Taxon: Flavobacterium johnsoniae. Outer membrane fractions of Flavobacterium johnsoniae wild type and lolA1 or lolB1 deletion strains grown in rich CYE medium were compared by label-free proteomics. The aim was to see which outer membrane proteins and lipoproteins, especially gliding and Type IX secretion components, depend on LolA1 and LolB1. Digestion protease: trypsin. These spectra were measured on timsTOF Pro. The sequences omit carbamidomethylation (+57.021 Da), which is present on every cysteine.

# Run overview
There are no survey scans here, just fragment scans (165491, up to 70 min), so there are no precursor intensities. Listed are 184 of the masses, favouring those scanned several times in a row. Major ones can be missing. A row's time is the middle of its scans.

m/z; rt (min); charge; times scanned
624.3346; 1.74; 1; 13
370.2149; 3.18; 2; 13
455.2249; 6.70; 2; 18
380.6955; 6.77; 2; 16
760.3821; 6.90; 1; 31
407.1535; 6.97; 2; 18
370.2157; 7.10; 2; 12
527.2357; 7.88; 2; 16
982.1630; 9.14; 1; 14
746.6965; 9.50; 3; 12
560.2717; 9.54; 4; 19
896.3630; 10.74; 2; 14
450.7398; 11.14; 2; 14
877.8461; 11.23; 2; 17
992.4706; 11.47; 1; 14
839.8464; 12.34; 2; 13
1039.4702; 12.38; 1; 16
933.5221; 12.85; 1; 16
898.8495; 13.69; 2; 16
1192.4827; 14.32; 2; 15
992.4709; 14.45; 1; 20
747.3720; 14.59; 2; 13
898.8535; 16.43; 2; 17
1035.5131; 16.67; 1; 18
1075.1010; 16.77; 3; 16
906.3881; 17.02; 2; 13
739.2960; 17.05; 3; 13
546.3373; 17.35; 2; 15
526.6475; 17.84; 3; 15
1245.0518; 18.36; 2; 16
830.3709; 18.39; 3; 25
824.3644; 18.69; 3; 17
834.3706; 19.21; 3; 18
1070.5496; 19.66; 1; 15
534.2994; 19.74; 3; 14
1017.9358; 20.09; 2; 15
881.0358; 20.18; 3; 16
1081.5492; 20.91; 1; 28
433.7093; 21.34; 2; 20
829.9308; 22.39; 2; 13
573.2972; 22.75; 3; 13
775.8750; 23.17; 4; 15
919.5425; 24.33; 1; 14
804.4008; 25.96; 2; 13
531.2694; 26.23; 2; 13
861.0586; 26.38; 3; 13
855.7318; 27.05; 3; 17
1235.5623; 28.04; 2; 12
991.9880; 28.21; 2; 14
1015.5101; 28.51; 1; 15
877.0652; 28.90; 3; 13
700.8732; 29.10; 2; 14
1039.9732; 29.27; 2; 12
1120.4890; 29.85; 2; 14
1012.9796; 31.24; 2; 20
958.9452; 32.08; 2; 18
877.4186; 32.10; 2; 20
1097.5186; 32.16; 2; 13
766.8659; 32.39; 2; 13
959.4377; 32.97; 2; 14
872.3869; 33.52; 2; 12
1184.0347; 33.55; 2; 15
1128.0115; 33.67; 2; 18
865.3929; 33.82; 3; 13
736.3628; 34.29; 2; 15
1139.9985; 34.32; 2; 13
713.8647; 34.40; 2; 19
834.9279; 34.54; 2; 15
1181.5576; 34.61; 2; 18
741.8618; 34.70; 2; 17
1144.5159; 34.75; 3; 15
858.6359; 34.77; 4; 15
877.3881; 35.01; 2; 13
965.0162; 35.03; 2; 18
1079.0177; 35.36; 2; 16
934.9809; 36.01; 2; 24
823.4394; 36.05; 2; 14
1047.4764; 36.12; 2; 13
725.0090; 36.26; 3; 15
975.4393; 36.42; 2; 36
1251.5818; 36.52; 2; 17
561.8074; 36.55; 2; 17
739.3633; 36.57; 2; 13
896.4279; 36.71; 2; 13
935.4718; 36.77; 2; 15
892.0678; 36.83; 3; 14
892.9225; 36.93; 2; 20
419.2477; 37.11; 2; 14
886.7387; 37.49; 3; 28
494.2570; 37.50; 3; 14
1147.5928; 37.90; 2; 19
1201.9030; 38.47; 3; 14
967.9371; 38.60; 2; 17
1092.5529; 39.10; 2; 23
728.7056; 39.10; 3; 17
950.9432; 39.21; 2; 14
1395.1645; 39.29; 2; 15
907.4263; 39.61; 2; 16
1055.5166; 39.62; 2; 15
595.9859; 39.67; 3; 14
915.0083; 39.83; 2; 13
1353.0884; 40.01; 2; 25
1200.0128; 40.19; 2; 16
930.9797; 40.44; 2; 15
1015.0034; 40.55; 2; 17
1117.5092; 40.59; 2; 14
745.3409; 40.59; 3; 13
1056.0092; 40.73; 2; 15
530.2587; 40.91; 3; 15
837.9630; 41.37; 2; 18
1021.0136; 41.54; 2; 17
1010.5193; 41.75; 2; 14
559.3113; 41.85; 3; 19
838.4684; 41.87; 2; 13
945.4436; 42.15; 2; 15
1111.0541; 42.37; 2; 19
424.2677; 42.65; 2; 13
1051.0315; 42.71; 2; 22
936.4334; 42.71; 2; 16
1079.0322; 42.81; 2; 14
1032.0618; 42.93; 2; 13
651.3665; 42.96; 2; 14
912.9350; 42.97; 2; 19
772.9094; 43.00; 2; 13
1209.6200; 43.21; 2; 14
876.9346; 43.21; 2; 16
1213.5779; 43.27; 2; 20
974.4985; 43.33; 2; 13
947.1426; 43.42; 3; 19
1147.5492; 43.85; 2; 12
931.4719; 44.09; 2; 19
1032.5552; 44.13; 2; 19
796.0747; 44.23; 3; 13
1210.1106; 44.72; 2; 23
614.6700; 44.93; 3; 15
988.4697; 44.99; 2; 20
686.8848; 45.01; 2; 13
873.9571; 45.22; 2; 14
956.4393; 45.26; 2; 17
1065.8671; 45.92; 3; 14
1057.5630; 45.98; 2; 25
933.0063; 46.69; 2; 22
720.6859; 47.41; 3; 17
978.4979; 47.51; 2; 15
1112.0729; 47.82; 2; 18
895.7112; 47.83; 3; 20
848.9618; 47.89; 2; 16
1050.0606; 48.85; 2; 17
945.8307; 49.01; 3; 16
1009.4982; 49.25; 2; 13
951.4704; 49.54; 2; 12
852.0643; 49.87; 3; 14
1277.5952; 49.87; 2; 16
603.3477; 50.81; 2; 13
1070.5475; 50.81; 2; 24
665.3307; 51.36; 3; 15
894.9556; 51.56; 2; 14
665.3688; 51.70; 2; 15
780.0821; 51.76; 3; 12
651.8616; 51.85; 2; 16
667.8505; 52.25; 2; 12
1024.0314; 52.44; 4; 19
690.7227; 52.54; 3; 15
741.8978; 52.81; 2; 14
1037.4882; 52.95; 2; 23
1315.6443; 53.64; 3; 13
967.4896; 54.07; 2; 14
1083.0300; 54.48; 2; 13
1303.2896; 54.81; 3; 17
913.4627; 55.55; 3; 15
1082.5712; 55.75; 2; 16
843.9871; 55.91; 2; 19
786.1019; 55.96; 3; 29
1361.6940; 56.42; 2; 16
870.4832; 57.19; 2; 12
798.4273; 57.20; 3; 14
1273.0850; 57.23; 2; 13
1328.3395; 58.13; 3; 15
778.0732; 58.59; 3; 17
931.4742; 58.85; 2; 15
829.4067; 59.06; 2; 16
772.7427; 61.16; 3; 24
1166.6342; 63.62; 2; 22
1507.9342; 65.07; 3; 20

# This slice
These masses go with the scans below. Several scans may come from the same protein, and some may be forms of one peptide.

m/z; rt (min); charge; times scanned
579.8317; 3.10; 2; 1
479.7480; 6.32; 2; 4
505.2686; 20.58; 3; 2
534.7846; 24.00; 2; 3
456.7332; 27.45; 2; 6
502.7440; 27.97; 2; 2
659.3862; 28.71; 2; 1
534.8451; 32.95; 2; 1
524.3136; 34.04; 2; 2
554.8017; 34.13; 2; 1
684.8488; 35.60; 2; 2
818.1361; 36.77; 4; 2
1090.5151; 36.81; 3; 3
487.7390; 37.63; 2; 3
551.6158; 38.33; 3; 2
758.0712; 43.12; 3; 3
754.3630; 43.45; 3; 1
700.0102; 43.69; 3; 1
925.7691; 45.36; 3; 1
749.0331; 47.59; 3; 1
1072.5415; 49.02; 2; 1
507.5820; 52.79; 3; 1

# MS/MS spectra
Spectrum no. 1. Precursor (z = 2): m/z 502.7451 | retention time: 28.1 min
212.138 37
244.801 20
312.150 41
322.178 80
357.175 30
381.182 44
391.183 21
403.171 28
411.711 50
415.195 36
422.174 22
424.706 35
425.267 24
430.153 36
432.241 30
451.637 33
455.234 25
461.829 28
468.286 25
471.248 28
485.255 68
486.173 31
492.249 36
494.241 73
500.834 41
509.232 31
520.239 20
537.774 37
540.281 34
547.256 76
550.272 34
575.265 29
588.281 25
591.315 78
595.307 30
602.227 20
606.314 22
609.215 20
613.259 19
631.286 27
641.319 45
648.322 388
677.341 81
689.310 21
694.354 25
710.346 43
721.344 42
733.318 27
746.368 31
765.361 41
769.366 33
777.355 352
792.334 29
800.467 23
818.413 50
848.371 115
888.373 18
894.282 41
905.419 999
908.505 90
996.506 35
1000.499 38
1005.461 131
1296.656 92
Shortlist:
- VGAEYYFR (confident)
Source protein: YaiO beta-barrel domain-containing protein (Fjoh_3923, A5FCY8)
Assigned peaks:
212.138 37 ?
244.801 20 ?
312.150 41 ?
322.178 80 ?
357.175 30 b(4)
381.182 44 ?
391.183 21 ?
403.171 28 ?
411.711 50 ?
415.195 36 ?
422.174 22 ?
424.706 35 y(6)^2
425.267 24 ?
430.153 36 ?
432.241 30 ?
451.637 33 ?
455.234 25 ?
461.829 28 ?
468.286 25 ?
471.248 28 ?
485.255 68 y(3)
486.173 31 ?
492.249 36 a(5)
494.241 73 p-17^2
500.834 41 ?
509.232 31 ?
520.239 20 b(5)
537.774 37 ?
540.281 34 ?
547.256 76 ?
550.272 34 ?
575.265 29 ?
588.281 25 ?
591.315 78 ?
595.307 30 ?
602.227 20 ?
606.314 22 ?
609.215 20 ?
613.259 19 ?
631.286 27 y(4)-17
641.319 45 ?
648.322 388 y(4)
677.341 81 ?
689.310 21 ?
694.354 25 ?
710.346 43 ?
721.344 42 ?
733.318 27 ?
746.368 31 ?
765.361 41 ?
769.366 33 ?
777.355 352 y(5)
792.334 29 ?
800.467 23 ?
818.413 50 ?
848.371 115 ?
888.373 18 y(7)-17
894.282 41 ?
905.419 999 y(7)
908.505 90 ?
996.506 35 ?
1000.499 38 ?
1005.461 131 ?
1296.656 92 ?

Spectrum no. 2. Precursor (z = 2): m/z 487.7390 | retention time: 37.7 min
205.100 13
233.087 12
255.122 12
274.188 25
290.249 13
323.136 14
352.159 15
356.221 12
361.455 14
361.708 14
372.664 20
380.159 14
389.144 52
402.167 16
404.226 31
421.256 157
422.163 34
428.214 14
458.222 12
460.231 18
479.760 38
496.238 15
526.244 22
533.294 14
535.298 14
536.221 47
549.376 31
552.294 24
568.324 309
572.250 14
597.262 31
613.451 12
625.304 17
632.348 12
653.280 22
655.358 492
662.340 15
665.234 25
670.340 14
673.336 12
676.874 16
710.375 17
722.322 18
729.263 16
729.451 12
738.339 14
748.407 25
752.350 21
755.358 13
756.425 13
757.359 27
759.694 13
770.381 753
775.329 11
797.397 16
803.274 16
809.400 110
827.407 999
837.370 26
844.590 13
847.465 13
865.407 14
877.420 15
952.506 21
Shortlist:
- FGDSFFVR (confident)
Source protein: YaiO beta-barrel domain-containing protein (Fjoh_3923, A5FCY8)
Assigned peaks:
205.100 13 b(2)
233.087 12 ?
255.122 12 ?
274.188 25 y(2)
290.249 13 ?
323.136 14 ?
352.159 15 ?
356.221 12 ?
361.455 14 ?
361.708 14 ?
372.664 20 ?
380.159 14 ?
389.144 52 b(4)-18
402.167 16 ?
404.226 31 y(3)-17
421.256 157 y(3)
422.163 34 ?
428.214 14 ?
458.222 12 ?
460.231 18 ?
479.760 38 ?
496.238 15 ?
526.244 22 ?
533.294 14 ?
535.298 14 ?
536.221 47 b(5)-18
549.376 31 ?
552.294 24 ?
568.324 309 y(4)
572.250 14 ?
597.262 31 ?
613.451 12 ?
625.304 17 ?
632.348 12 ?
653.280 22 ?
655.358 492 y(5)
662.340 15 ?
665.234 25 ?
670.340 14 ?
673.336 12 ?
676.874 16 ?
710.375 17 ?
722.322 18 ?
729.263 16 ?
729.451 12 ?
738.339 14 ?
748.407 25 ?
752.350 21 ?
755.358 13 ?
756.425 13 ?
757.359 27 ?
759.694 13 ?
770.381 753 y(6)
775.329 11 ?
797.397 16 ?
803.274 16 ?
809.400 110 y(7)-18
827.407 999 y(7)
837.370 26 ?
844.590 13 ?
847.465 13 ?
865.407 14 ?
877.420 15 ?
952.506 21 ?

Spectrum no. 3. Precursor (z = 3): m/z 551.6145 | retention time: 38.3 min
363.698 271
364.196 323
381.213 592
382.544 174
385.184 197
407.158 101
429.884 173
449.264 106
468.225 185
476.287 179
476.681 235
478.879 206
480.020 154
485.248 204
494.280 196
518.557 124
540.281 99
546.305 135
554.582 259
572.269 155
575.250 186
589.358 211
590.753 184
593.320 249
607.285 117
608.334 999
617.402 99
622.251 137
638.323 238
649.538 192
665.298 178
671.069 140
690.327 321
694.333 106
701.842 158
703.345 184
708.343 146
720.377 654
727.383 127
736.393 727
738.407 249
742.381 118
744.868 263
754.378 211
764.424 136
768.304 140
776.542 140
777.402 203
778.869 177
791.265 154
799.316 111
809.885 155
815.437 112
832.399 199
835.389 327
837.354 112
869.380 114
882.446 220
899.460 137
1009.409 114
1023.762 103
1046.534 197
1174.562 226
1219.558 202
Shortlist:
- VDKTYFYQNIFSK (probable)
Source protein: PepSY-associated TM helix domain protein (Fjoh_4040, A5FCM1)
Assigned peaks:
363.698 271 ?
364.196 323 ?
381.213 592 y(3)
382.544 174 ?
385.184 197 ?
407.158 101 ?
429.884 173 ?
449.264 106 ?
468.225 185 ?
476.287 179 y(4)-18
476.681 235 ?
478.879 206 ?
480.020 154 ?
485.248 204 ?
494.280 196 ?
518.557 124 ?
540.281 99 int(KTYF)
546.305 135 ?
554.582 259 ?
572.269 155 ?
575.250 186 int(TYFY)
589.358 211 ?
590.753 184 ?
593.320 249 ?
607.285 117 ?
608.334 999 y(5)
617.402 99 ?
622.251 137 ?
638.323 238 ?
649.538 192 ?
665.298 178 ?
671.069 140 ?
690.327 321 ?
694.333 106 ?
701.842 158 b(11)-17^2
703.345 184 ?
708.343 146 ?
720.377 654 ?
727.383 127 ?
736.393 727 y(6)
738.407 249 ?
742.381 118 ?
744.868 263 b(12)-18^2
754.378 211 b(6)
764.424 136 ?
768.304 140 ?
776.542 140 ?
777.402 203 ?
778.869 177 ?
791.265 154 ?
799.316 111 ?
809.885 155 ?
815.437 112 ?
832.399 199 ?
835.389 327 ?
837.354 112 ?
869.380 114 ?
882.446 220 y(7)-17
899.460 137 y(7)
1009.409 114 ?
1023.762 103 ?
1046.534 197 y(8)
1174.562 226 ?
1219.558 202 ?

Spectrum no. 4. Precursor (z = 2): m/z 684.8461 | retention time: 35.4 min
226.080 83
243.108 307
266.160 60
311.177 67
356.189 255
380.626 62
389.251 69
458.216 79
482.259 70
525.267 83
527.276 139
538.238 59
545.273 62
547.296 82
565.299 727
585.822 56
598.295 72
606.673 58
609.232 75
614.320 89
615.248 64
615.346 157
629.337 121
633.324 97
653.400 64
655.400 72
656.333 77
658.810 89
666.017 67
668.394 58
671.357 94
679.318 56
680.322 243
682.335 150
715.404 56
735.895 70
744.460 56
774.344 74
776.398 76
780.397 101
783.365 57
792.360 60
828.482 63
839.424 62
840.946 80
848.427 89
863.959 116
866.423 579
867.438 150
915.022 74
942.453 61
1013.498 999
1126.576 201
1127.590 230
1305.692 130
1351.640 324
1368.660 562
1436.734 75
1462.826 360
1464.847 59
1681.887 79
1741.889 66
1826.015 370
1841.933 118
Shortlist:
- NQIFSVDPYTGK (probable)
Source protein: PepSY-associated TM helix domain protein (Fjoh_4040, A5FCM1)
Assigned peaks:
226.080 83 b(2)-17
243.108 307 b(2)
266.160 60 ?
311.177 67 ?
356.189 255 b(3)
380.626 62 ?
389.251 69 ?
458.216 79 ?
482.259 70 ?
525.267 83 ?
527.276 139 ?
538.238 59 ?
545.273 62 ?
547.296 82 ?
565.299 727 y(5)
585.822 56 ?
598.295 72 ?
606.673 58 ?
609.232 75 ?
614.320 89 ?
615.248 64 ?
615.346 157 ?
629.337 121 ?
633.324 97 ?
653.400 64 ?
655.400 72 ?
656.333 77 ?
658.810 89 ?
666.017 67 ?
668.394 58 ?
671.357 94 ?
679.318 56 ?
680.322 243 y(6)
682.335 150 ?
715.404 56 ?
735.895 70 ?
744.460 56 ?
774.344 74 ?
776.398 76 ?
780.397 101 ?
783.365 57 ?
792.360 60 ?
828.482 63 ?
839.424 62 ?
840.946 80 ?
848.427 89 ?
863.959 116 ?
866.423 579 y(8)
867.438 150 ?
915.022 74 ?
942.453 61 ?
1013.498 999 y(9)
1126.576 201 y(10)
1127.590 230 ?
1305.692 130 ?
1351.640 324 ?
1368.660 562 ?
1436.734 75 ?
1462.826 360 ?
1464.847 59 ?
1681.887 79 ?
1741.889 66 ?
1826.015 370 ?
1841.933 118 ?
Probably mixed in: NLVYTPNAHTVVIELGKGK (3+, m/z 685.05): 389.251 = y(4) | 744.460 = y(7) | 1462.826 = y(14) | 1826.015 = y(17)

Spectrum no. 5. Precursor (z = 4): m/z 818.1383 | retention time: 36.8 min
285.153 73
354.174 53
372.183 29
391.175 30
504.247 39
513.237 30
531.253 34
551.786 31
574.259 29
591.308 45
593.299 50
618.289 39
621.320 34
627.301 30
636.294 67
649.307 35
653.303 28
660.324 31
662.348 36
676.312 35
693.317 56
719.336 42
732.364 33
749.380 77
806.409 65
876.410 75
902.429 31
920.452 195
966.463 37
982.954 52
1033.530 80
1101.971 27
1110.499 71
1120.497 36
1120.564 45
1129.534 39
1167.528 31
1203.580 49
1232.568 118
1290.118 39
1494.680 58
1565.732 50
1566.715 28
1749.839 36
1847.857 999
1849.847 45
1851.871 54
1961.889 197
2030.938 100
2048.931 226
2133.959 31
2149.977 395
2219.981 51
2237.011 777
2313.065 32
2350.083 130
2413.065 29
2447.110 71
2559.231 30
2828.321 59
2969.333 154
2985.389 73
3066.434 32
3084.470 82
Shortlist:
- NAVSASYLNISTSNPGQAPMHYGYVEYAHK (confident)
Source protein: YaiO beta-barrel domain-containing protein (Fjoh_3923, A5FCY8)
Assigned peaks:
285.153 73 b(3)
354.174 53 b(4)-18
372.183 29 b(4)
391.175 30 ?
504.247 39 ?
513.237 30 b(6)-17
531.253 34 ?
551.786 31 ?
574.259 29 ?
591.308 45 ?
593.299 50 ?
618.289 39 ?
621.320 34 ?
627.301 30 ?
636.294 67 ?
649.307 35 ?
653.303 28 ?
660.324 31 ?
662.348 36 ?
676.312 35 ?
693.317 56 b(7)
719.336 42 ?
732.364 33 ?
749.380 77 ?
806.409 65 b(8)
876.410 75 ?
902.429 31 b(9)-18
920.452 195 b(9)
966.463 37 y(8)
982.954 52 ?
1033.530 80 b(10)
1101.971 27 ?
1110.499 71 y(20)-17^2
1120.497 36 ?
1120.564 45 b(11)
1129.534 39 y(9)
1167.528 31 ?
1203.580 49 b(12)-18
1232.568 118 y(22)^2
1290.118 39 ?
1494.680 58 y(12)
1565.732 50 y(13)
1566.715 28 ?
1749.839 36 ?
1847.857 999 y(16)
1849.847 45 ?
1851.871 54 ?
1961.889 197 y(17)
2030.938 100 y(18)-18
2048.931 226 y(18)
2133.959 31 ?
2149.977 395 y(19)
2219.981 51 y(20)-17
2237.011 777 y(20)
2313.065 32 ?
2350.083 130 y(21)
2413.065 29 ?
2447.110 71 y(22)-17
2559.231 30 y(23)-18
2828.321 59 ?
2969.333 154 b(28)-17
2985.389 73 y(27)
3066.434 32 y(28)-18
3084.470 82 y(28)

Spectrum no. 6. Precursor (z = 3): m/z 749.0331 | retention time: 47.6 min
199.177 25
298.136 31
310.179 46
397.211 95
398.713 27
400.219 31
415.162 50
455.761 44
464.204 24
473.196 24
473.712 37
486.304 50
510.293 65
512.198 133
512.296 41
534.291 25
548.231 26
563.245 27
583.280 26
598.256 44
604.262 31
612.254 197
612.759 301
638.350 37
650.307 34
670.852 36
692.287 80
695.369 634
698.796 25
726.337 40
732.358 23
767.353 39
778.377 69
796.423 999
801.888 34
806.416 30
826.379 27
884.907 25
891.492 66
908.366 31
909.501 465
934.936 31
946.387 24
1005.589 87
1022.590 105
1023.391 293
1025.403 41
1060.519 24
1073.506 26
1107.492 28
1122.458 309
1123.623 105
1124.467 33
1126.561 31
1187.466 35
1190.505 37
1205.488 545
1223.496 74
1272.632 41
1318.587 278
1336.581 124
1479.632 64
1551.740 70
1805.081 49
Shortlist:
- FMHFETDDVTLLTGQISYK (confident)
Source protein: YaiO beta-barrel domain-containing protein (Fjoh_3923, A5FCY8)
Assigned peaks:
199.177 25 ?
298.136 31 ?
310.179 46 y(2)
397.211 95 y(3)
398.713 27 y(7)^2
400.219 31 int(LTGQ)
415.162 50 ?
455.761 44 ?
464.204 24 ?
473.196 24 ?
473.712 37 ?
486.304 50 ?
510.293 65 y(4)
512.198 133 b(8)^2
512.296 41 ?
534.291 25 ?
548.231 26 ?
563.245 27 b(4)
583.280 26 ?
598.256 44 ?
604.262 31 ?
612.254 197 b(10)^2
612.759 301 ?
638.350 37 y(5)
650.307 34 ?
670.852 36 ?
692.287 80 b(5)
695.369 634 y(6)
698.796 25 ?
726.337 40 ?
732.358 23 ?
767.353 39 ?
778.377 69 ?
796.423 999 y(7)
801.888 34 ?
806.416 30 ?
826.379 27 ?
884.907 25 ?
891.492 66 y(8)-18
908.366 31 b(7)
909.501 465 y(8)
934.936 31 ?
946.387 24 ?
1005.589 87 ?
1022.590 105 y(9)
1023.391 293 b(8)
1025.403 41 ?
1060.519 24 ?
1073.506 26 ?
1107.492 28 ?
1122.458 309 b(9)
1123.623 105 y(10)
1124.467 33 ?
1126.561 31 ?
1187.466 35 ?
1190.505 37 ?
1205.488 545 b(10)-18
1223.496 74 b(10)
1272.632 41 ?
1318.587 278 b(11)-18
1336.581 124 b(11)
1479.632 64 ?
1551.740 70 ?
1805.081 49 ?

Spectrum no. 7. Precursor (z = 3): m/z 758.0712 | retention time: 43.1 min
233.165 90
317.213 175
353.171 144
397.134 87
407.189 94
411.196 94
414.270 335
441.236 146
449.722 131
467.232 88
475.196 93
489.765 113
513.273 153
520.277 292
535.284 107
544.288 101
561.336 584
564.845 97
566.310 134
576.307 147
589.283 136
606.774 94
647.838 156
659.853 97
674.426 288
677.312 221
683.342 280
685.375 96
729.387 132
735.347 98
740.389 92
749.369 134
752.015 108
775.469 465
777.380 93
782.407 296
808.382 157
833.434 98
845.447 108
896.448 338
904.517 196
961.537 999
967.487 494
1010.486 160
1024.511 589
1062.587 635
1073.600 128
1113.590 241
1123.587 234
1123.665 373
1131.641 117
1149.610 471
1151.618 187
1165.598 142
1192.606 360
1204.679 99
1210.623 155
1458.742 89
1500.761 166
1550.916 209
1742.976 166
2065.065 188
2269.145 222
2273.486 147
Shortlist:
- KDYLYVNAGVSTGETIFPVAK (confident)
Source protein: YaiO beta-barrel domain-containing protein (Fjoh_3923, A5FCY8)
Assigned peaks:
233.165 90 ?
317.213 175 y(3)
353.171 144 ?
397.134 87 ?
407.189 94 b(3)
411.196 94 ?
414.270 335 y(4)
441.236 146 ?
449.722 131 ?
467.232 88 ?
475.196 93 ?
489.765 113 ?
513.273 153 ?
520.277 292 b(4)
535.284 107 ?
544.288 101 ?
561.336 584 y(5)
564.845 97 ?
566.310 134 y(11)-18^2
576.307 147 ?
589.283 136 ?
606.774 94 ?
647.838 156 ?
659.853 97 ?
674.426 288 y(6)
677.312 221 ?
683.342 280 b(5)
685.375 96 ?
729.387 132 ?
735.347 98 ?
740.389 92 ?
749.369 134 b(14)^2
752.015 108 ?
775.469 465 y(7)
777.380 93 ?
782.407 296 b(6)
808.382 157 ?
833.434 98 ?
845.447 108 ?
896.448 338 b(7)
904.517 196 y(8)
961.537 999 y(9)
967.487 494 b(8)
1010.486 160 ?
1024.511 589 b(9)
1062.587 635 y(10)
1073.600 128 ?
1113.590 241 ?
1123.587 234 b(10)
1123.665 373 ?
1131.641 117 ?
1149.610 471 y(11)
1151.618 187 ?
1165.598 142 ?
1192.606 360 b(11)-18
1204.679 99 ?
1210.623 155 b(11)
1458.742 89 ?
1500.761 166 ?
1550.916 209 ?
1742.976 166 ?
2065.065 188 ?
2269.145 222 ?
2273.486 147 ?

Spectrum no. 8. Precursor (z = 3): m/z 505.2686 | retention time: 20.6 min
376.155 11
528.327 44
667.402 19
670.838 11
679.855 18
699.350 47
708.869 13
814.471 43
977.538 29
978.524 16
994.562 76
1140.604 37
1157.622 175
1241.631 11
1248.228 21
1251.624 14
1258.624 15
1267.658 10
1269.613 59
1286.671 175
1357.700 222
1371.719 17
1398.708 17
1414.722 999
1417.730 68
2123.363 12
Compared with scan 1, this peptide measures about 509.31 Da heavier. Shifted by that mass: that scan's y(3) to 994.562 (y(7) here), y(4) to 1157.622 (y(8) here), y(5) to 1286.671 (y(9) here), y(7) to 1414.722 (y(11) here).
Shortlist:
- VGAEYYFRPQKR (confident)
Source protein: YaiO beta-barrel domain-containing protein (Fjoh_3923, A5FCY8)
Assigned peaks:
376.155 11 ?
528.327 44 y(4)
667.402 19 y(5)-17
670.838 11 y(10)-17^2
679.855 18 ?
699.350 47 y(11)-17^2
708.869 13 ?
814.471 43 y(6)-17
977.538 29 y(7)-17
978.524 16 ?
994.562 76 y(7)
1140.604 37 y(8)-17
1157.622 175 y(8)
1241.631 11 ?
1248.228 21 ?
1251.624 14 ?
1258.624 15 ?
1267.658 10 ?
1269.613 59 ?
1286.671 175 y(9)
1357.700 222 y(10)
1371.719 17 ?
1398.708 17 ?
1414.722 999 y(11)
1417.730 68 ?
2123.363 12 ?

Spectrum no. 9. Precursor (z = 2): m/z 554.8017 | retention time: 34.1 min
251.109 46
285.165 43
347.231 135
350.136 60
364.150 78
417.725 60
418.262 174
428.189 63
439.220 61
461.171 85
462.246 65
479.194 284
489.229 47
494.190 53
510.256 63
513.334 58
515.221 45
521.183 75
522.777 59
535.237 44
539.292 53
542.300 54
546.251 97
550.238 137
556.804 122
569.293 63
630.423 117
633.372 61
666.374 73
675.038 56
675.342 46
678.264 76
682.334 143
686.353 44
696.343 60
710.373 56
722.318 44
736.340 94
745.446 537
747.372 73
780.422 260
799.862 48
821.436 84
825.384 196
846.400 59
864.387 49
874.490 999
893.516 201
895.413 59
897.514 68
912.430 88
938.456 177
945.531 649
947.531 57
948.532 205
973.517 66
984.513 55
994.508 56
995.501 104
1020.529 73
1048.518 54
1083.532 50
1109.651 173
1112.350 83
Shortlist:
- YAEDVIASLK (confident)
Source protein: Alkyl hydroperoxide reductase/ Thiol specific antioxidant/ Mal allergen (Fjoh_4144, A5FCB5)
Assigned peaks:
251.109 46 ?
285.165 43 ?
347.231 135 y(3)
350.136 60 ?
364.150 78 b(3)
417.725 60 ?
418.262 174 y(4)
428.189 63 ?
439.220 61 ?
461.171 85 b(4)-18
462.246 65 ?
479.194 284 ?
489.229 47 ?
494.190 53 ?
510.256 63 ?
513.334 58 y(5)-18
515.221 45 ?
521.183 75 ?
522.777 59 ?
535.237 44 ?
539.292 53 ?
542.300 54 ?
546.251 97 ?
550.238 137 ?
556.804 122 ?
569.293 63 ?
630.423 117 y(6)
633.372 61 ?
666.374 73 ?
675.038 56 ?
675.342 46 ?
678.264 76 ?
682.334 143 ?
686.353 44 ?
696.343 60 ?
710.373 56 ?
722.318 44 ?
736.340 94 ?
745.446 537 y(7)
747.372 73 ?
780.422 260 ?
799.862 48 ?
821.436 84 ?
825.384 196 ?
846.400 59 ?
864.387 49 ?
874.490 999 y(8)
893.516 201 ?
895.413 59 ?
897.514 68 ?
912.430 88 ?
938.456 177 ?
945.531 649 y(9)
947.531 57 ?
948.532 205 ?
973.517 66 ?
984.513 55 ?
994.508 56 ?
995.501 104 ?
1020.529 73 ?
1048.518 54 ?
1083.532 50 ?
1109.651 173 ?
1112.350 83 ?

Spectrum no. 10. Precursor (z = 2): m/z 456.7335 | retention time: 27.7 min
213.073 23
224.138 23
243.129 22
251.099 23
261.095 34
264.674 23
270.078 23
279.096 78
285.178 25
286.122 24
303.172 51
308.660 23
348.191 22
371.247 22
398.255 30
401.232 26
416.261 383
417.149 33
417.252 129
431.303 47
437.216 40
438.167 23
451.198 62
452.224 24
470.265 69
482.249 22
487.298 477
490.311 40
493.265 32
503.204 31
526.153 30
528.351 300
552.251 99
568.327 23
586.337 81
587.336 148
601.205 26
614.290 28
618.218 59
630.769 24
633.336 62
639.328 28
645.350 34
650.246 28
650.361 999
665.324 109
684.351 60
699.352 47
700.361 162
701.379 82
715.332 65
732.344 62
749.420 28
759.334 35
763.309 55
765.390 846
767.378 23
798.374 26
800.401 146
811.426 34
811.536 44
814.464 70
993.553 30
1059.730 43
Shortlist:
- FDYALGAR (confident)
Source protein: YaiO beta-barrel domain-containing protein (Fjoh_3923, A5FCY8)
Assigned peaks:
213.073 23 ?
224.138 23 ?
243.129 22 ?
251.099 23 ?
261.095 34 ?
264.674 23 ?
270.078 23 ?
279.096 78 int(DY)
285.178 25 ?
286.122 24 ?
303.172 51 ?
308.660 23 ?
348.191 22 int(YAL)
371.247 22 ?
398.255 30 ?
401.232 26 ?
416.261 383 y(4)
417.149 33 ?
417.252 129 ?
431.303 47 ?
437.216 40 ?
438.167 23 ?
451.198 62 ?
452.224 24 ?
470.265 69 ?
482.249 22 ?
487.298 477 y(5)
490.311 40 ?
493.265 32 ?
503.204 31 ?
526.153 30 ?
528.351 300 ?
552.251 99 ?
568.327 23 ?
586.337 81 ?
587.336 148 ?
601.205 26 ?
614.290 28 ?
618.218 59 ?
630.769 24 ?
633.336 62 y(6)-17
639.328 28 ?
645.350 34 ?
650.246 28 ?
650.361 999 y(6)
665.324 109 ?
684.351 60 ?
699.352 47 ?
700.361 162 ?
701.379 82 ?
715.332 65 ?
732.344 62 ?
749.420 28 ?
759.334 35 ?
763.309 55 ?
765.390 846 y(7)
767.378 23 ?
798.374 26 ?
800.401 146 ?
811.426 34 ?
811.536 44 ?
814.464 70 ?
993.553 30 ?
1059.730 43 ?

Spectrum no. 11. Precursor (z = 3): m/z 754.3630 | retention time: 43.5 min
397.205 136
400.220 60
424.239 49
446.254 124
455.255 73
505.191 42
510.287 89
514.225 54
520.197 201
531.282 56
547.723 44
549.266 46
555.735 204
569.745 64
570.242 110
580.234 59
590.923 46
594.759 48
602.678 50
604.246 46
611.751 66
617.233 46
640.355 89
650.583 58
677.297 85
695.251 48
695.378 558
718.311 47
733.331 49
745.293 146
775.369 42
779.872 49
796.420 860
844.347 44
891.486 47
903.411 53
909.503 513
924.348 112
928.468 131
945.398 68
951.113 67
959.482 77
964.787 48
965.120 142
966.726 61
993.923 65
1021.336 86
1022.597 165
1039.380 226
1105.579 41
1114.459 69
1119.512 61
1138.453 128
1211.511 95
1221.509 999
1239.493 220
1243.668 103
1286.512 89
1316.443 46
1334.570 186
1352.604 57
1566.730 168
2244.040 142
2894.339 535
Against scan 6, the neutral mass is about 15.99 Da heavier. The peaks in common include scan 6's y(3), y(4), y(6), y(7), y(8) and y(9). Moved by the same mass, divided by the ion's charge: that scan's b(7) to 924.348, b(8) to 1039.380, b(8)^2 to 520.197, b(9) to 1138.453, b(10) to 1239.493.
Shortlist:
- FM(+15.99)HFETDDVTLLTGQISYK (confident)
Source protein: YaiO beta-barrel domain-containing protein (Fjoh_3923, A5FCY8)
Assigned peaks:
397.205 136 y(3)
400.220 60 int(LTGQ)
424.239 49 ?
446.254 124 y(8)-18^2
455.255 73 y(8)^2
505.191 42 ?
510.287 89 y(4)
514.225 54 ?
520.197 201 b(8)^2
531.282 56 ?
547.723 44 ?
549.266 46 ?
555.735 204 ?
569.745 64 ?
570.242 110 ?
580.234 59 ?
590.923 46 ?
594.759 48 ?
602.678 50 ?
604.246 46 ?
611.751 66 ?
617.233 46 ?
640.355 89 ?
650.583 58 ?
677.297 85 ?
695.251 48 ?
695.378 558 y(6)
718.311 47 ?
733.331 49 b(12)^2
745.293 146 ?
775.369 42 ?
779.872 49 ?
796.420 860 y(7)
844.347 44 ?
891.486 47 y(8)-18
903.411 53 ?
909.503 513 y(8)
924.348 112 b(7)
928.468 131 ?
945.398 68 ?
951.113 67 ?
959.482 77 ?
964.787 48 ?
965.120 142 ?
966.726 61 ?
993.923 65 ?
1021.336 86 ?
1022.597 165 y(9)
1039.380 226 b(8)
1105.579 41 ?
1114.459 69 ?
1119.512 61 ?
1138.453 128 b(9)
1211.511 95 ?
1221.509 999 b(10)-18
1239.493 220 b(10)
1243.668 103 ?
1286.512 89 ?
1316.443 46 ?
1334.570 186 b(11)-18
1352.604 57 b(11)
1566.730 168 b(13)
2244.040 142 ?
2894.339 535 ?

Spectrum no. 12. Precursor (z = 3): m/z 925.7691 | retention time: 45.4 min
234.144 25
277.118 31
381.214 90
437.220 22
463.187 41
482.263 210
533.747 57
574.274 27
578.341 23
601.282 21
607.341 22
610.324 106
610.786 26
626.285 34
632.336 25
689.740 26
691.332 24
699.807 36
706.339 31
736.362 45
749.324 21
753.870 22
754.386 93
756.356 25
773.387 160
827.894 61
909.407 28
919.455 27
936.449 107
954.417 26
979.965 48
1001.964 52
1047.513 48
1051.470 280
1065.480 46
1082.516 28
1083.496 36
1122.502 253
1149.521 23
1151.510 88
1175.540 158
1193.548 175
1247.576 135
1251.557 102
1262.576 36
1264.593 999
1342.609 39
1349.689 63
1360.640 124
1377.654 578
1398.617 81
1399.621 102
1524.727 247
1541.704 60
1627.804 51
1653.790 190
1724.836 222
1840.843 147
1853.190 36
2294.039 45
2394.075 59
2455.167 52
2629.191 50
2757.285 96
Shortlist:
- ANIGHIENDTQALFEADYYQTFSK (confident)
Source protein: YaiO beta-barrel domain-containing protein (Fjoh_3923, A5FCY8)
Assigned peaks:
234.144 25 y(2)
277.118 31 int(FE)
381.214 90 y(3)
437.220 22 ?
463.187 41 ?
482.263 210 y(4)
533.747 57 ?
574.274 27 ?
578.341 23 ?
601.282 21 ?
607.341 22 ?
610.324 106 y(5)
610.786 26 ?
626.285 34 y(10)^2
632.336 25 ?
689.740 26 ?
691.332 24 ?
699.807 36 y(11)^2
706.339 31 ?
736.362 45 ?
749.324 21 ?
753.870 22 b(14)-18^2
754.386 93 ?
756.356 25 y(12)^2
773.387 160 y(6)
827.894 61 ?
909.407 28 ?
919.455 27 ?
936.449 107 y(7)
954.417 26 ?
979.965 48 ?
1001.964 52 b(18)^2
1047.513 48 ?
1051.470 280 y(8)
1065.480 46 b(10)
1082.516 28 ?
1083.496 36 b(19)^2
1122.502 253 y(9)
1149.521 23 ?
1151.510 88 ?
1175.540 158 b(11)-18
1193.548 175 b(11)
1247.576 135 b(12)-17
1251.557 102 y(10)
1262.576 36 b(22)-18^2
1264.593 999 b(12)
1342.609 39 ?
1349.689 63 a(13)
1360.640 124 b(13)-17
1377.654 578 b(13)
1398.617 81 y(11)
1399.621 102 y(11) iso1
1524.727 247 b(14)
1541.704 60 ?
1627.804 51 ?
1653.790 190 b(15)
1724.836 222 b(16)
1840.843 147 ?
1853.190 36 ?
2294.039 45 b(20)
2394.075 59 ?
2455.167 52 ?
2629.191 50 b(23)
2757.285 96 ?

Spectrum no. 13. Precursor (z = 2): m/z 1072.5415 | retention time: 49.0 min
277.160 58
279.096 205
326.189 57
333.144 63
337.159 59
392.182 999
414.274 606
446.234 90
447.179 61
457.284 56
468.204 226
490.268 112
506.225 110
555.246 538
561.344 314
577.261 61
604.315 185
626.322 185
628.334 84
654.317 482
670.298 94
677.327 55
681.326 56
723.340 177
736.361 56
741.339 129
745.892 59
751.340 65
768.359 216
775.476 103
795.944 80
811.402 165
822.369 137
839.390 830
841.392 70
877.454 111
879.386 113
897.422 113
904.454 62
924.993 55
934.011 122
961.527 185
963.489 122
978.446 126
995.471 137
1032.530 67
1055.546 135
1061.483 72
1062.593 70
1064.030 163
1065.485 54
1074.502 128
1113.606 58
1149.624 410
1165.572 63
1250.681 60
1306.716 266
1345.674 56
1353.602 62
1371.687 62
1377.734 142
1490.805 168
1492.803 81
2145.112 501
Against scan 7, this peptide measures about 128.12 Da lighter. The peaks in common include scan 7's y(4), y(5), y(7), y(9), y(10) and y(11). Shifted by that mass: that scan's b(10) to 995.471 (b(9) here).
Shortlist:
- DYLYVNAGVSTGETIFPVAK (confident)
Source protein: YaiO beta-barrel domain-containing protein (Fjoh_3923, A5FCY8)
Assigned peaks:
277.160 58 ?
279.096 205 b(2)
326.189 57 ?
333.144 63 ?
337.159 59 ?
392.182 999 b(3)
414.274 606 y(4)
446.234 90 ?
447.179 61 ?
457.284 56 int(IFPV)
468.204 226 ?
490.268 112 int(LYVN)
506.225 110 ?
555.246 538 b(4)
561.344 314 y(5)
577.261 61 ?
604.315 185 ?
626.322 185 a(5)
628.334 84 ?
654.317 482 b(5)
670.298 94 ?
677.327 55 ?
681.326 56 ?
723.340 177 ?
736.361 56 ?
741.339 129 ?
745.892 59 y(15)^2
751.340 65 b(6)-17
768.359 216 b(6)
775.476 103 y(7)
795.944 80 ?
811.402 165 a(7)
822.369 137 b(7)-17
839.390 830 b(7)
841.392 70 ?
877.454 111 ?
879.386 113 b(8)-17
897.422 113 ?
904.454 62 ?
924.993 55 y(18)-17^2
934.011 122 ?
961.527 185 y(9)
963.489 122 ?
978.446 126 b(9)-17
995.471 137 b(9)
1032.530 67 ?
1055.546 135 ?
1061.483 72 ?
1062.593 70 y(10)
1064.030 163 p-17^2
1065.485 54 b(10)-17
1074.502 128 ?
1113.606 58 ?
1149.624 410 y(11)
1165.572 63 b(11)-18
1250.681 60 ?
1306.716 266 ?
1345.674 56 ?
1353.602 62 ?
1371.687 62 ?
1377.734 142 ?
1490.805 168 y(15)
1492.803 81 ?
2145.112 501 ?

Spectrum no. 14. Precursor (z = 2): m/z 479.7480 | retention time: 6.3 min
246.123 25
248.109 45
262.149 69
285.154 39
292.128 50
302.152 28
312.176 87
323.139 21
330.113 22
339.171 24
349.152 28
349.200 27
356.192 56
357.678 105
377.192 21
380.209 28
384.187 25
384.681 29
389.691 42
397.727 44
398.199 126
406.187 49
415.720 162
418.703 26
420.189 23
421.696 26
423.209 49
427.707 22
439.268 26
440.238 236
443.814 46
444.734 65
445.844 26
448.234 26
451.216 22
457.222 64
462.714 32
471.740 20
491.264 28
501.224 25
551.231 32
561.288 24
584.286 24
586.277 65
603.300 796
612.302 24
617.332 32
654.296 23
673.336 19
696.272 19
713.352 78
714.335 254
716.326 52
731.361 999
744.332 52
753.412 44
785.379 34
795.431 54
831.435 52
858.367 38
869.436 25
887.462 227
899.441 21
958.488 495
Shortlist:
- AGVQYQHR (confident)
Source protein: YaiO beta-barrel domain-containing protein (Fjoh_3923, A5FCY8)
Assigned peaks:
246.123 25 ?
248.109 45 ?
262.149 69 ?
285.154 39 int(GVQ)
292.128 50 int(QY)
302.152 28 y(4)^2
312.176 87 y(2)
323.139 21 ?
330.113 22 ?
339.171 24 b(4)-17
349.152 28 ?
349.200 27 ?
356.192 56 b(4)
357.678 105 ?
377.192 21 ?
380.209 28 ?
384.187 25 ?
384.681 29 ?
389.691 42 ?
397.727 44 ?
398.199 126 ?
406.187 49 ?
415.720 162 y(6)^2
418.703 26 ?
420.189 23 int(QYQ)
421.696 26 ?
423.209 49 y(3)-17
427.707 22 ?
439.268 26 ?
440.238 236 y(3)
443.814 46 ?
444.734 65 ?
445.844 26 ?
448.234 26 ?
451.216 22 ?
457.222 64 ?
462.714 32 ?
471.740 20 ?
491.264 28 ?
501.224 25 ?
551.231 32 ?
561.288 24 ?
584.286 24 ?
586.277 65 y(4)-17
603.300 796 y(4)
612.302 24 ?
617.332 32 ?
654.296 23 ?
673.336 19 ?
696.272 19 ?
713.352 78 ?
714.335 254 y(5)-17
716.326 52 ?
731.361 999 y(5)
744.332 52 ?
753.412 44 ?
785.379 34 ?
795.431 54 ?
831.435 52 ?
858.367 38 ?
869.436 25 ?
887.462 227 y(7)
899.441 21 ?
958.488 495 p

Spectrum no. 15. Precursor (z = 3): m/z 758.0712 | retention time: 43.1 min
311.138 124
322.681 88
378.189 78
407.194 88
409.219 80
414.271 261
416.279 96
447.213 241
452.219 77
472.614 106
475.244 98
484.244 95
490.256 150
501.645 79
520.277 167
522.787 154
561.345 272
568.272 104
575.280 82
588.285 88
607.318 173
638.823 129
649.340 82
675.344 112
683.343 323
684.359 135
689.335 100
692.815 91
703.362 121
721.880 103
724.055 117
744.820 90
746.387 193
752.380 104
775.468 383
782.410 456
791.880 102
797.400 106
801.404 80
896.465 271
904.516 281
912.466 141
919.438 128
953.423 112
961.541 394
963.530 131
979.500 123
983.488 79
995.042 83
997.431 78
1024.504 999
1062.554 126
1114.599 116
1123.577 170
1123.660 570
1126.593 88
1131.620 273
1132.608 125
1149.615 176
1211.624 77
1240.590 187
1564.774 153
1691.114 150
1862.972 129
Same precursor as scan 7 and at about the same time. Shared peaks include that scan's b(9), b(10), y(4), y(5), y(7), y(8), y(9) and y(11).
Shortlist:
- KDYLYVNAGVSTGETIFPVAK (confident)
Source protein: YaiO beta-barrel domain-containing protein (Fjoh_3923, A5FCY8)
Assigned peaks:
311.138 124 ?
322.681 88 ?
378.189 78 ?
407.194 88 b(3)
409.219 80 ?
414.271 261 y(4)
416.279 96 ?
447.213 241 ?
452.219 77 ?
472.614 106 ?
475.244 98 b(8)-18^2
484.244 95 b(8)^2
490.256 150 ?
501.645 79 ?
520.277 167 b(4)
522.787 154 y(10)-18^2
561.345 272 y(5)
568.272 104 ?
575.280 82 ?
588.285 88 ?
607.318 173 ?
638.823 129 ?
649.340 82 ?
675.344 112 ?
683.343 323 b(5)
684.359 135 ?
689.335 100 ?
692.815 91 ?
703.362 121 ?
721.880 103 ?
724.055 117 ?
744.820 90 ?
746.387 193 ?
752.380 104 p-17^3
775.468 383 y(7)
782.410 456 b(6)
791.880 102 ?
797.400 106 ?
801.404 80 ?
896.465 271 b(7)
904.516 281 y(8)
912.466 141 ?
919.438 128 ?
953.423 112 ?
961.541 394 y(9)
963.530 131 ?
979.500 123 ?
983.488 79 ?
995.042 83 ?
997.431 78 ?
1024.504 999 b(9)
1062.554 126 ?
1114.599 116 ?
1123.577 170 b(10)
1123.660 570 ?
1126.593 88 ?
1131.620 273 y(11)-18
1132.608 125 y(11)-17
1149.615 176 y(11)
1211.624 77 ?
1240.590 187 ?
1564.774 153 ?
1691.114 150 ?
1862.972 129 ?

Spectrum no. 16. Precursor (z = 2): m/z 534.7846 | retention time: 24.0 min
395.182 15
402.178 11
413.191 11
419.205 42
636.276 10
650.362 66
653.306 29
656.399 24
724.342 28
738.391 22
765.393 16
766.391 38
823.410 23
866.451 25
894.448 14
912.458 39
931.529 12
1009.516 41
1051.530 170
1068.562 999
Shortlist:
- RFDYALGAR (confident)
Source protein: YaiO beta-barrel domain-containing protein (Fjoh_3923, A5FCY8)
Assigned peaks:
395.182 15 ?
402.178 11 b(3)-17
413.191 11 ?
419.205 42 b(3)
636.276 10 b(5)-17
650.362 66 y(6)
653.306 29 b(5)
656.399 24 ?
724.342 28 ?
738.391 22 a(6)
765.393 16 y(7)
766.391 38 b(6)
823.410 23 b(7)
866.451 25 a(8)
894.448 14 b(8)
912.458 39 y(8)
931.529 12 ?
1009.516 41 ?
1051.530 170 ?
1068.562 999 p

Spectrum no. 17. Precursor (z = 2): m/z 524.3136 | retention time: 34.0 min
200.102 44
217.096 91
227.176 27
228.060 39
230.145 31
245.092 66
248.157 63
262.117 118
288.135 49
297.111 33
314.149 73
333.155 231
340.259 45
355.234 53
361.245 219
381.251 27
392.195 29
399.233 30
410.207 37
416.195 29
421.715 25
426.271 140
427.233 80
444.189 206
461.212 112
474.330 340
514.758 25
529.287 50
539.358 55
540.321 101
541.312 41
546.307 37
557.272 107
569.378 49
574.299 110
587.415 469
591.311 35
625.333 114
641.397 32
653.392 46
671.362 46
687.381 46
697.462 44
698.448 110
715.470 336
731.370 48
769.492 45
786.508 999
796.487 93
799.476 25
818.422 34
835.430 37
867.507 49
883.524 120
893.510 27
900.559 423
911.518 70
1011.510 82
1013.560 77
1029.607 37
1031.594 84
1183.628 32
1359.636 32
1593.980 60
Shortlist:
- FNAQIIITK (confident)
Source protein: YaiO beta-barrel domain-containing protein (Fjoh_3923, A5FCY8)
Assigned peaks:
200.102 44 int(AQ)
217.096 91 ?
227.176 27 int(II)
228.060 39 ?
230.145 31 ?
245.092 66 b(2)-17
248.157 63 y(2)
262.117 118 b(2)
288.135 49 ?
297.111 33 ?
314.149 73 ?
333.155 231 b(3)
340.259 45 int(III)
355.234 53 int(QII)
361.245 219 y(3)
381.251 27 ?
392.195 29 ?
399.233 30 ?
410.207 37 ?
416.195 29 ?
421.715 25 ?
426.271 140 int(AQII)
427.233 80 int(NAQI)
444.189 206 b(4)-17
461.212 112 b(4)
474.330 340 y(4)
514.758 25 ?
529.287 50 ?
539.358 55 ?
540.321 101 ?
541.312 41 ?
546.307 37 a(5)
557.272 107 b(5)-17
569.378 49 ?
574.299 110 b(5)
587.415 469 y(5)
591.311 35 ?
625.333 114 ?
641.397 32 ?
653.392 46 ?
671.362 46 ?
687.381 46 b(6)
697.462 44 y(6)-18
698.448 110 y(6)-17
715.470 336 y(6)
731.370 48 ?
769.492 45 y(7)-17
786.508 999 y(7)
796.487 93 ?
799.476 25 ?
818.422 34 ?
835.430 37 ?
867.507 49 ?
883.524 120 y(8)-17
893.510 27 ?
900.559 423 y(8)
911.518 70 ?
1011.510 82 ?
1013.560 77 ?
1029.607 37 ?
1031.594 84 ?
1183.628 32 ?
1359.636 32 ?
1593.980 60 ?

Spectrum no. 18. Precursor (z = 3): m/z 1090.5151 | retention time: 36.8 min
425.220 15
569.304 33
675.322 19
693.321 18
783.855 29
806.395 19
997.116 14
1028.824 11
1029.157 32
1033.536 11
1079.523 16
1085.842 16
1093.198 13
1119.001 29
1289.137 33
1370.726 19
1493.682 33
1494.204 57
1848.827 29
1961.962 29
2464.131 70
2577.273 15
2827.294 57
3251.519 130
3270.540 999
The same neutral mass as scan 5, in a different charge state and at about the same time. The peaks in common include scan 5's b(7), b(8) and b(10).
Shortlist:
- NAVSASYLNISTSNPGQAPMHYGYVEYAHK (possible)
Source protein: YaiO beta-barrel domain-containing protein (Fjoh_3923, A5FCY8), if the peptide is right
Assigned peaks:
425.220 15 b(5)-18
569.304 33 ?
675.322 19 b(7)-18
693.321 18 b(7)
783.855 29 ?
806.395 19 b(8)
997.116 14 ?
1028.824 11 y(28)^3
1029.157 32 y(28)^3 iso1
1033.536 11 b(10)
1079.523 16 ?
1085.842 16 ?
1093.198 13 ?
1119.001 29 y(20)^2
1289.137 33 y(23)^2
1370.726 19 ?
1493.682 33 b(28)^2
1494.204 57 ?
1848.827 29 ?
1961.962 29 ?
2464.131 70 y(22)
2577.273 15 ?
2827.294 57 y(25)
3251.519 130 ?
3270.540 999 ?

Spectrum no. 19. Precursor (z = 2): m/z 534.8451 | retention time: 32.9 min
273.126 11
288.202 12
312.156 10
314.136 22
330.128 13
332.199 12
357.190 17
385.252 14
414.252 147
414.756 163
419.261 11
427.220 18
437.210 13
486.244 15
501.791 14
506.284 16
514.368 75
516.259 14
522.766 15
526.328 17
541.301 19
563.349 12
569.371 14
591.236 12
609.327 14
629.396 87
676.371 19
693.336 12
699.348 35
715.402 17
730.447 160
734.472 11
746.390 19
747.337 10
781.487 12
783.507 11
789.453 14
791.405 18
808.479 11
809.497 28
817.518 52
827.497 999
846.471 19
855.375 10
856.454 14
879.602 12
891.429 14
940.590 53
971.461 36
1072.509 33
Shortlist:
- KIPTDILIR (confident)
Source protein: PepSY-associated TM helix domain protein (Fjoh_4040, A5FCM1)
Assigned peaks:
273.126 11 ?
288.202 12 y(2)
312.156 10 ?
314.136 22 int(PTD)
330.128 13 ?
332.199 12 ?
357.190 17 ?
385.252 14 ?
414.252 147 y(7)^2
414.756 163 ?
419.261 11 ?
427.220 18 int(IPTD)
437.210 13 ?
486.244 15 ?
501.791 14 ?
506.284 16 ?
514.368 75 y(4)
516.259 14 ?
522.766 15 ?
526.328 17 p-17^2
541.301 19 ?
563.349 12 ?
569.371 14 ?
591.236 12 ?
609.327 14 ?
629.396 87 y(5)
676.371 19 ?
693.336 12 ?
699.348 35 ?
715.402 17 ?
730.447 160 y(6)
734.472 11 ?
746.390 19 ?
747.337 10 ?
781.487 12 b(7)
783.507 11 ?
789.453 14 ?
791.405 18 ?
808.479 11 ?
809.497 28 y(7)-18
817.518 52 ?
827.497 999 y(7)
846.471 19 ?
855.375 10 ?
856.454 14 ?
879.602 12 ?
891.429 14 ?
940.590 53 y(8)
971.461 36 ?
1072.509 33 ?

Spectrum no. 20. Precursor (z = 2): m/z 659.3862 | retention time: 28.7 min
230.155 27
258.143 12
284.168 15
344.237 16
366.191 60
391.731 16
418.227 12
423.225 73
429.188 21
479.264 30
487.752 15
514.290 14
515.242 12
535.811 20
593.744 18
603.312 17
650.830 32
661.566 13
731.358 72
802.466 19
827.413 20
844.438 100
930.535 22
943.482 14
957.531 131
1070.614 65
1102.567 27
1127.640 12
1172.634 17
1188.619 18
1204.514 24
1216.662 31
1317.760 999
Relative to scan 17, this peptide measures about 270.15 Da heavier. Shifted by that mass: scan 17's b(4) to 731.358 (b(6) here), b(5) to 844.438 (b(7) here), b(6) to 957.531 (b(8) here).
Shortlist:
- NRFNAQIIITK (confident)
Source protein: YaiO beta-barrel domain-containing protein (Fjoh_3923, A5FCY8)
Assigned peaks:
230.155 27 ?
258.143 12 ?
284.168 15 ?
344.237 16 ?
366.191 60 ?
391.731 16 ?
418.227 12 b(3)
423.225 73 ?
429.188 21 ?
479.264 30 b(8)^2
487.752 15 ?
514.290 14 ?
515.242 12 b(4)-17
535.811 20 b(9)^2
593.744 18 ?
603.312 17 ?
650.830 32 ?
661.566 13 ?
731.358 72 b(6)
802.466 19 ?
827.413 20 b(7)-17
844.438 100 b(7)
930.535 22 ?
943.482 14 ?
957.531 131 b(8)
1070.614 65 b(9)
1102.567 27 ?
1127.640 12 ?
1172.634 17 ?
1188.619 18 ?
1204.514 24 ?
1216.662 31 ?
1317.760 999 p

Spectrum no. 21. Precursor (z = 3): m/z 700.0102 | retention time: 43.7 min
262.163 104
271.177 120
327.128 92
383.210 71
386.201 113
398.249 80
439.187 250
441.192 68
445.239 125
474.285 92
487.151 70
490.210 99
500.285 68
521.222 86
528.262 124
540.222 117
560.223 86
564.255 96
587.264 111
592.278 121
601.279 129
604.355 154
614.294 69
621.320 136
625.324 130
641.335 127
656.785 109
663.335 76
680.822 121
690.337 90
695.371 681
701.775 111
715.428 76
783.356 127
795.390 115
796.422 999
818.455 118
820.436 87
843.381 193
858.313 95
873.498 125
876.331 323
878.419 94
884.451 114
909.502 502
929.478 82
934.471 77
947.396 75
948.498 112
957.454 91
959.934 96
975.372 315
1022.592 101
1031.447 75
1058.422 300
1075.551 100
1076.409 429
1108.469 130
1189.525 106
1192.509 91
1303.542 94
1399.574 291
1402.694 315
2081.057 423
Against scan 6, this peptide measures about 147.07 Da lighter. Recurring here: scan 6's y(6), y(7), y(8) and y(9). Shifted by that mass: that scan's b(8) to 876.331 (b(7) here), b(9) to 975.372 (b(8) here), b(11) to 1189.525 (b(10) here).
Shortlist:
- MHFETDDVTLLTGQISYK (probable)
Source protein: YaiO beta-barrel domain-containing protein (Fjoh_3923, A5FCY8)
Assigned peaks:
262.163 104 ?
271.177 120 ?
327.128 92 ?
383.210 71 ?
386.201 113 ?
398.249 80 ?
439.187 250 ?
441.192 68 ?
445.239 125 ?
474.285 92 ?
487.151 70 ?
490.210 99 ?
500.285 68 ?
521.222 86 ?
528.262 124 ?
540.222 117 ?
560.223 86 ?
564.255 96 ?
587.264 111 ?
592.278 121 ?
601.279 129 ?
604.355 154 ?
614.294 69 ?
621.320 136 y(5)-17
625.324 130 ?
641.335 127 ?
656.785 109 ?
663.335 76 ?
680.822 121 ?
690.337 90 ?
695.371 681 y(6)
701.775 111 ?
715.428 76 ?
783.356 127 ?
795.390 115 ?
796.422 999 y(7)
818.455 118 ?
820.436 87 ?
843.381 193 ?
858.313 95 b(7)-18
873.498 125 ?
876.331 323 b(7)
878.419 94 ?
884.451 114 ?
909.502 502 y(8)
929.478 82 ?
934.471 77 ?
947.396 75 a(8)
948.498 112 ?
957.454 91 ?
959.934 96 ?
975.372 315 b(8)
1022.592 101 y(9)
1031.447 75 ?
1058.422 300 b(9)-18
1075.551 100 ?
1076.409 429 ?
1108.469 130 ?
1189.525 106 b(10)
1192.509 91 ?
1303.542 94 ?
1399.574 291 ?
1402.694 315 ?
2081.057 423 ?

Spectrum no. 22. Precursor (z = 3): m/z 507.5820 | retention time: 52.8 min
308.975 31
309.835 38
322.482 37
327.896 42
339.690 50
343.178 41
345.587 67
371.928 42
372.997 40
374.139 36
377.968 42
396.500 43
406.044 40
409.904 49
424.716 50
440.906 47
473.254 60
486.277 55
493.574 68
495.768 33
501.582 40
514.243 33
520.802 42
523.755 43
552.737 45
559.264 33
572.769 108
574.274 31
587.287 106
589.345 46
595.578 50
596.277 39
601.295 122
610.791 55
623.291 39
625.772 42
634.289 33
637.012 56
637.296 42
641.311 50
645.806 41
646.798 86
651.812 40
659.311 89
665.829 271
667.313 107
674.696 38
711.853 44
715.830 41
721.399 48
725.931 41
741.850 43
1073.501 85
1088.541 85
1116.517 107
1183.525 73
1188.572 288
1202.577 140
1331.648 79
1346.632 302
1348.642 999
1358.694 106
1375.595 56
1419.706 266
Shortlist: not identified

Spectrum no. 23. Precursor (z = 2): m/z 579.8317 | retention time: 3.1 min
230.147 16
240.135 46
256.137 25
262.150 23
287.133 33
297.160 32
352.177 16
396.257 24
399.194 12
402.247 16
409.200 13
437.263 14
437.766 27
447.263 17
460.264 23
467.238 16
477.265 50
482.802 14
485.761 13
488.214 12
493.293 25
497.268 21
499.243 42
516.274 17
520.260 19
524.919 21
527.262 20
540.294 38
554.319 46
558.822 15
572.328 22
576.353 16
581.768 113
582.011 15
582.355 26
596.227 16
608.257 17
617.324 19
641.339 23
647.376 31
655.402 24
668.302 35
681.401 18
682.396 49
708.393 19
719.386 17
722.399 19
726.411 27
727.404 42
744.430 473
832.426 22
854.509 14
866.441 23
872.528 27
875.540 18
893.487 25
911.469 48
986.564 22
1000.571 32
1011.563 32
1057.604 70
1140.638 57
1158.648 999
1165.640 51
Shortlist:
- TGQKPAVTQTK (confident)
Source protein: Alkyl hydroperoxide reductase/ Thiol specific antioxidant/ Mal allergen (Fjoh_4144, A5FCB5)
Assigned peaks:
230.147 16 y(2)-18
240.135 46 ?
256.137 25 ?
262.150 23 ?
287.133 33 b(3)
297.160 32 ?
352.177 16 ?
396.257 24 ?
399.194 12 ?
402.247 16 ?
409.200 13 ?
437.263 14 ?
437.766 27 ?
447.263 17 ?
460.264 23 ?
467.238 16 ?
477.265 50 y(4)
482.802 14 ?
485.761 13 ?
488.214 12 ?
493.293 25 ?
497.268 21 ?
499.243 42 ?
516.274 17 ?
520.260 19 ?
524.919 21 ?
527.262 20 ?
540.294 38 ?
554.319 46 ?
558.822 15 ?
572.328 22 ?
576.353 16 ?
581.768 113 ?
582.011 15 ?
582.355 26 ?
596.227 16 ?
608.257 17 ?
617.324 19 ?
641.339 23 ?
647.376 31 y(6)
655.402 24 ?
668.302 35 ?
681.401 18 ?
682.396 49 b(7)
708.393 19 ?
719.386 17 ?
722.399 19 ?
726.411 27 y(7)-18
727.404 42 y(7)-17
744.430 473 y(7)
832.426 22 ?
854.509 14 y(8)-18
866.441 23 ?
872.528 27 y(8)
875.540 18 ?
893.487 25 b(9)-18
911.469 48 ?
986.564 22 ?
1000.571 32 y(9)
1011.563 32 ?
1057.604 70 y(10)
1140.638 57 ?
1158.648 999 p
1165.640 51 ?

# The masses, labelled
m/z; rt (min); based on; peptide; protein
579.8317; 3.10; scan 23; TGQKPAVTQTK; Alkyl hydroperoxide reductase/ Thiol specific antioxidant/ Mal allergen (A5FCB5)
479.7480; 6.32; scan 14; AGVQYQHR; YaiO beta-barrel domain-containing protein (A5FCY8)
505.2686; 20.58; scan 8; VGAEYYFRPQKR; YaiO beta-barrel domain-containing protein (A5FCY8)
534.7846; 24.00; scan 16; RFDYALGAR; YaiO beta-barrel domain-containing protein (A5FCY8)
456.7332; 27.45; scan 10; FDYALGAR; YaiO beta-barrel domain-containing protein (A5FCY8)
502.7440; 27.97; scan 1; VGAEYYFR; YaiO beta-barrel domain-containing protein (A5FCY8)
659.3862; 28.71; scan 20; NRFNAQIIITK; YaiO beta-barrel domain-containing protein (A5FCY8)
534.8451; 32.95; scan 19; KIPTDILIR; PepSY-associated TM helix domain protein (A5FCM1)
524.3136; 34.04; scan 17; FNAQIIITK; YaiO beta-barrel domain-containing protein (A5FCY8)
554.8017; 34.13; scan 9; YAEDVIASLK; Alkyl hydroperoxide reductase/ Thiol specific antioxidant/ Mal allergen (A5FCB5)
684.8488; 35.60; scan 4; NQIFSVDPYTGK; PepSY-associated TM helix domain protein (A5FCM1)
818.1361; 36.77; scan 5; NAVSASYLNISTSNPGQAPMHYGYVEYAHK; YaiO beta-barrel domain-containing protein (A5FCY8)
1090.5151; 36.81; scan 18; NAVSASYLNISTSNPGQAPMHYGYVEYAHK (uncertain); YaiO beta-barrel domain-containing protein (A5FCY8), if the peptide is right
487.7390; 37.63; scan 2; FGDSFFVR; YaiO beta-barrel domain-containing protein (A5FCY8)
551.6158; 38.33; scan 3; VDKTYFYQNIFSK; PepSY-associated TM helix domain protein (A5FCM1)
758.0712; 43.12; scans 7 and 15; KDYLYVNAGVSTGETIFPVAK; YaiO beta-barrel domain-containing protein (A5FCY8)
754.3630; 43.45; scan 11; FM(+15.99)HFETDDVTLLTGQISYK; YaiO beta-barrel domain-containing protein (A5FCY8)
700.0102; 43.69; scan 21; MHFETDDVTLLTGQISYK; YaiO beta-barrel domain-containing protein (A5FCY8)
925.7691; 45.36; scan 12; ANIGHIENDTQALFEADYYQTFSK; YaiO beta-barrel domain-containing protein (A5FCY8)
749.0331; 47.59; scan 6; FMHFETDDVTLLTGQISYK; YaiO beta-barrel domain-containing protein (A5FCY8)
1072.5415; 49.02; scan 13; DYLYVNAGVSTGETIFPVAK; YaiO beta-barrel domain-containing protein (A5FCY8)
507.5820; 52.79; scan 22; unknown; -

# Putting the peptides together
- Scans 1, 2, 5, 6, 7, 8, 10, 11, 12, 13, 14, 15, 16, 17, 20 and 21: 14 peptides of YaiO beta-barrel domain-containing protein (Fjoh_3923, A5FCY8). These scans cover residues 175-204, 214-297, 360-375 and 392-402 of its 404 residues. Scan 18 may belong here too.
- Scans 3, 4 and 19: 3 peptides of PepSY-associated TM helix domain protein (Fjoh_4040, A5FCM1). These scans cover residues 58-66, 101-112 and 245-257 of its 369 residues.
- Scans 9 and 23: 2 peptides of Alkyl hydroperoxide reductase/ Thiol specific antioxidant/ Mal allergen (Fjoh_4144, A5FCB5). These scans cover residues 172-192 of its 204 residues.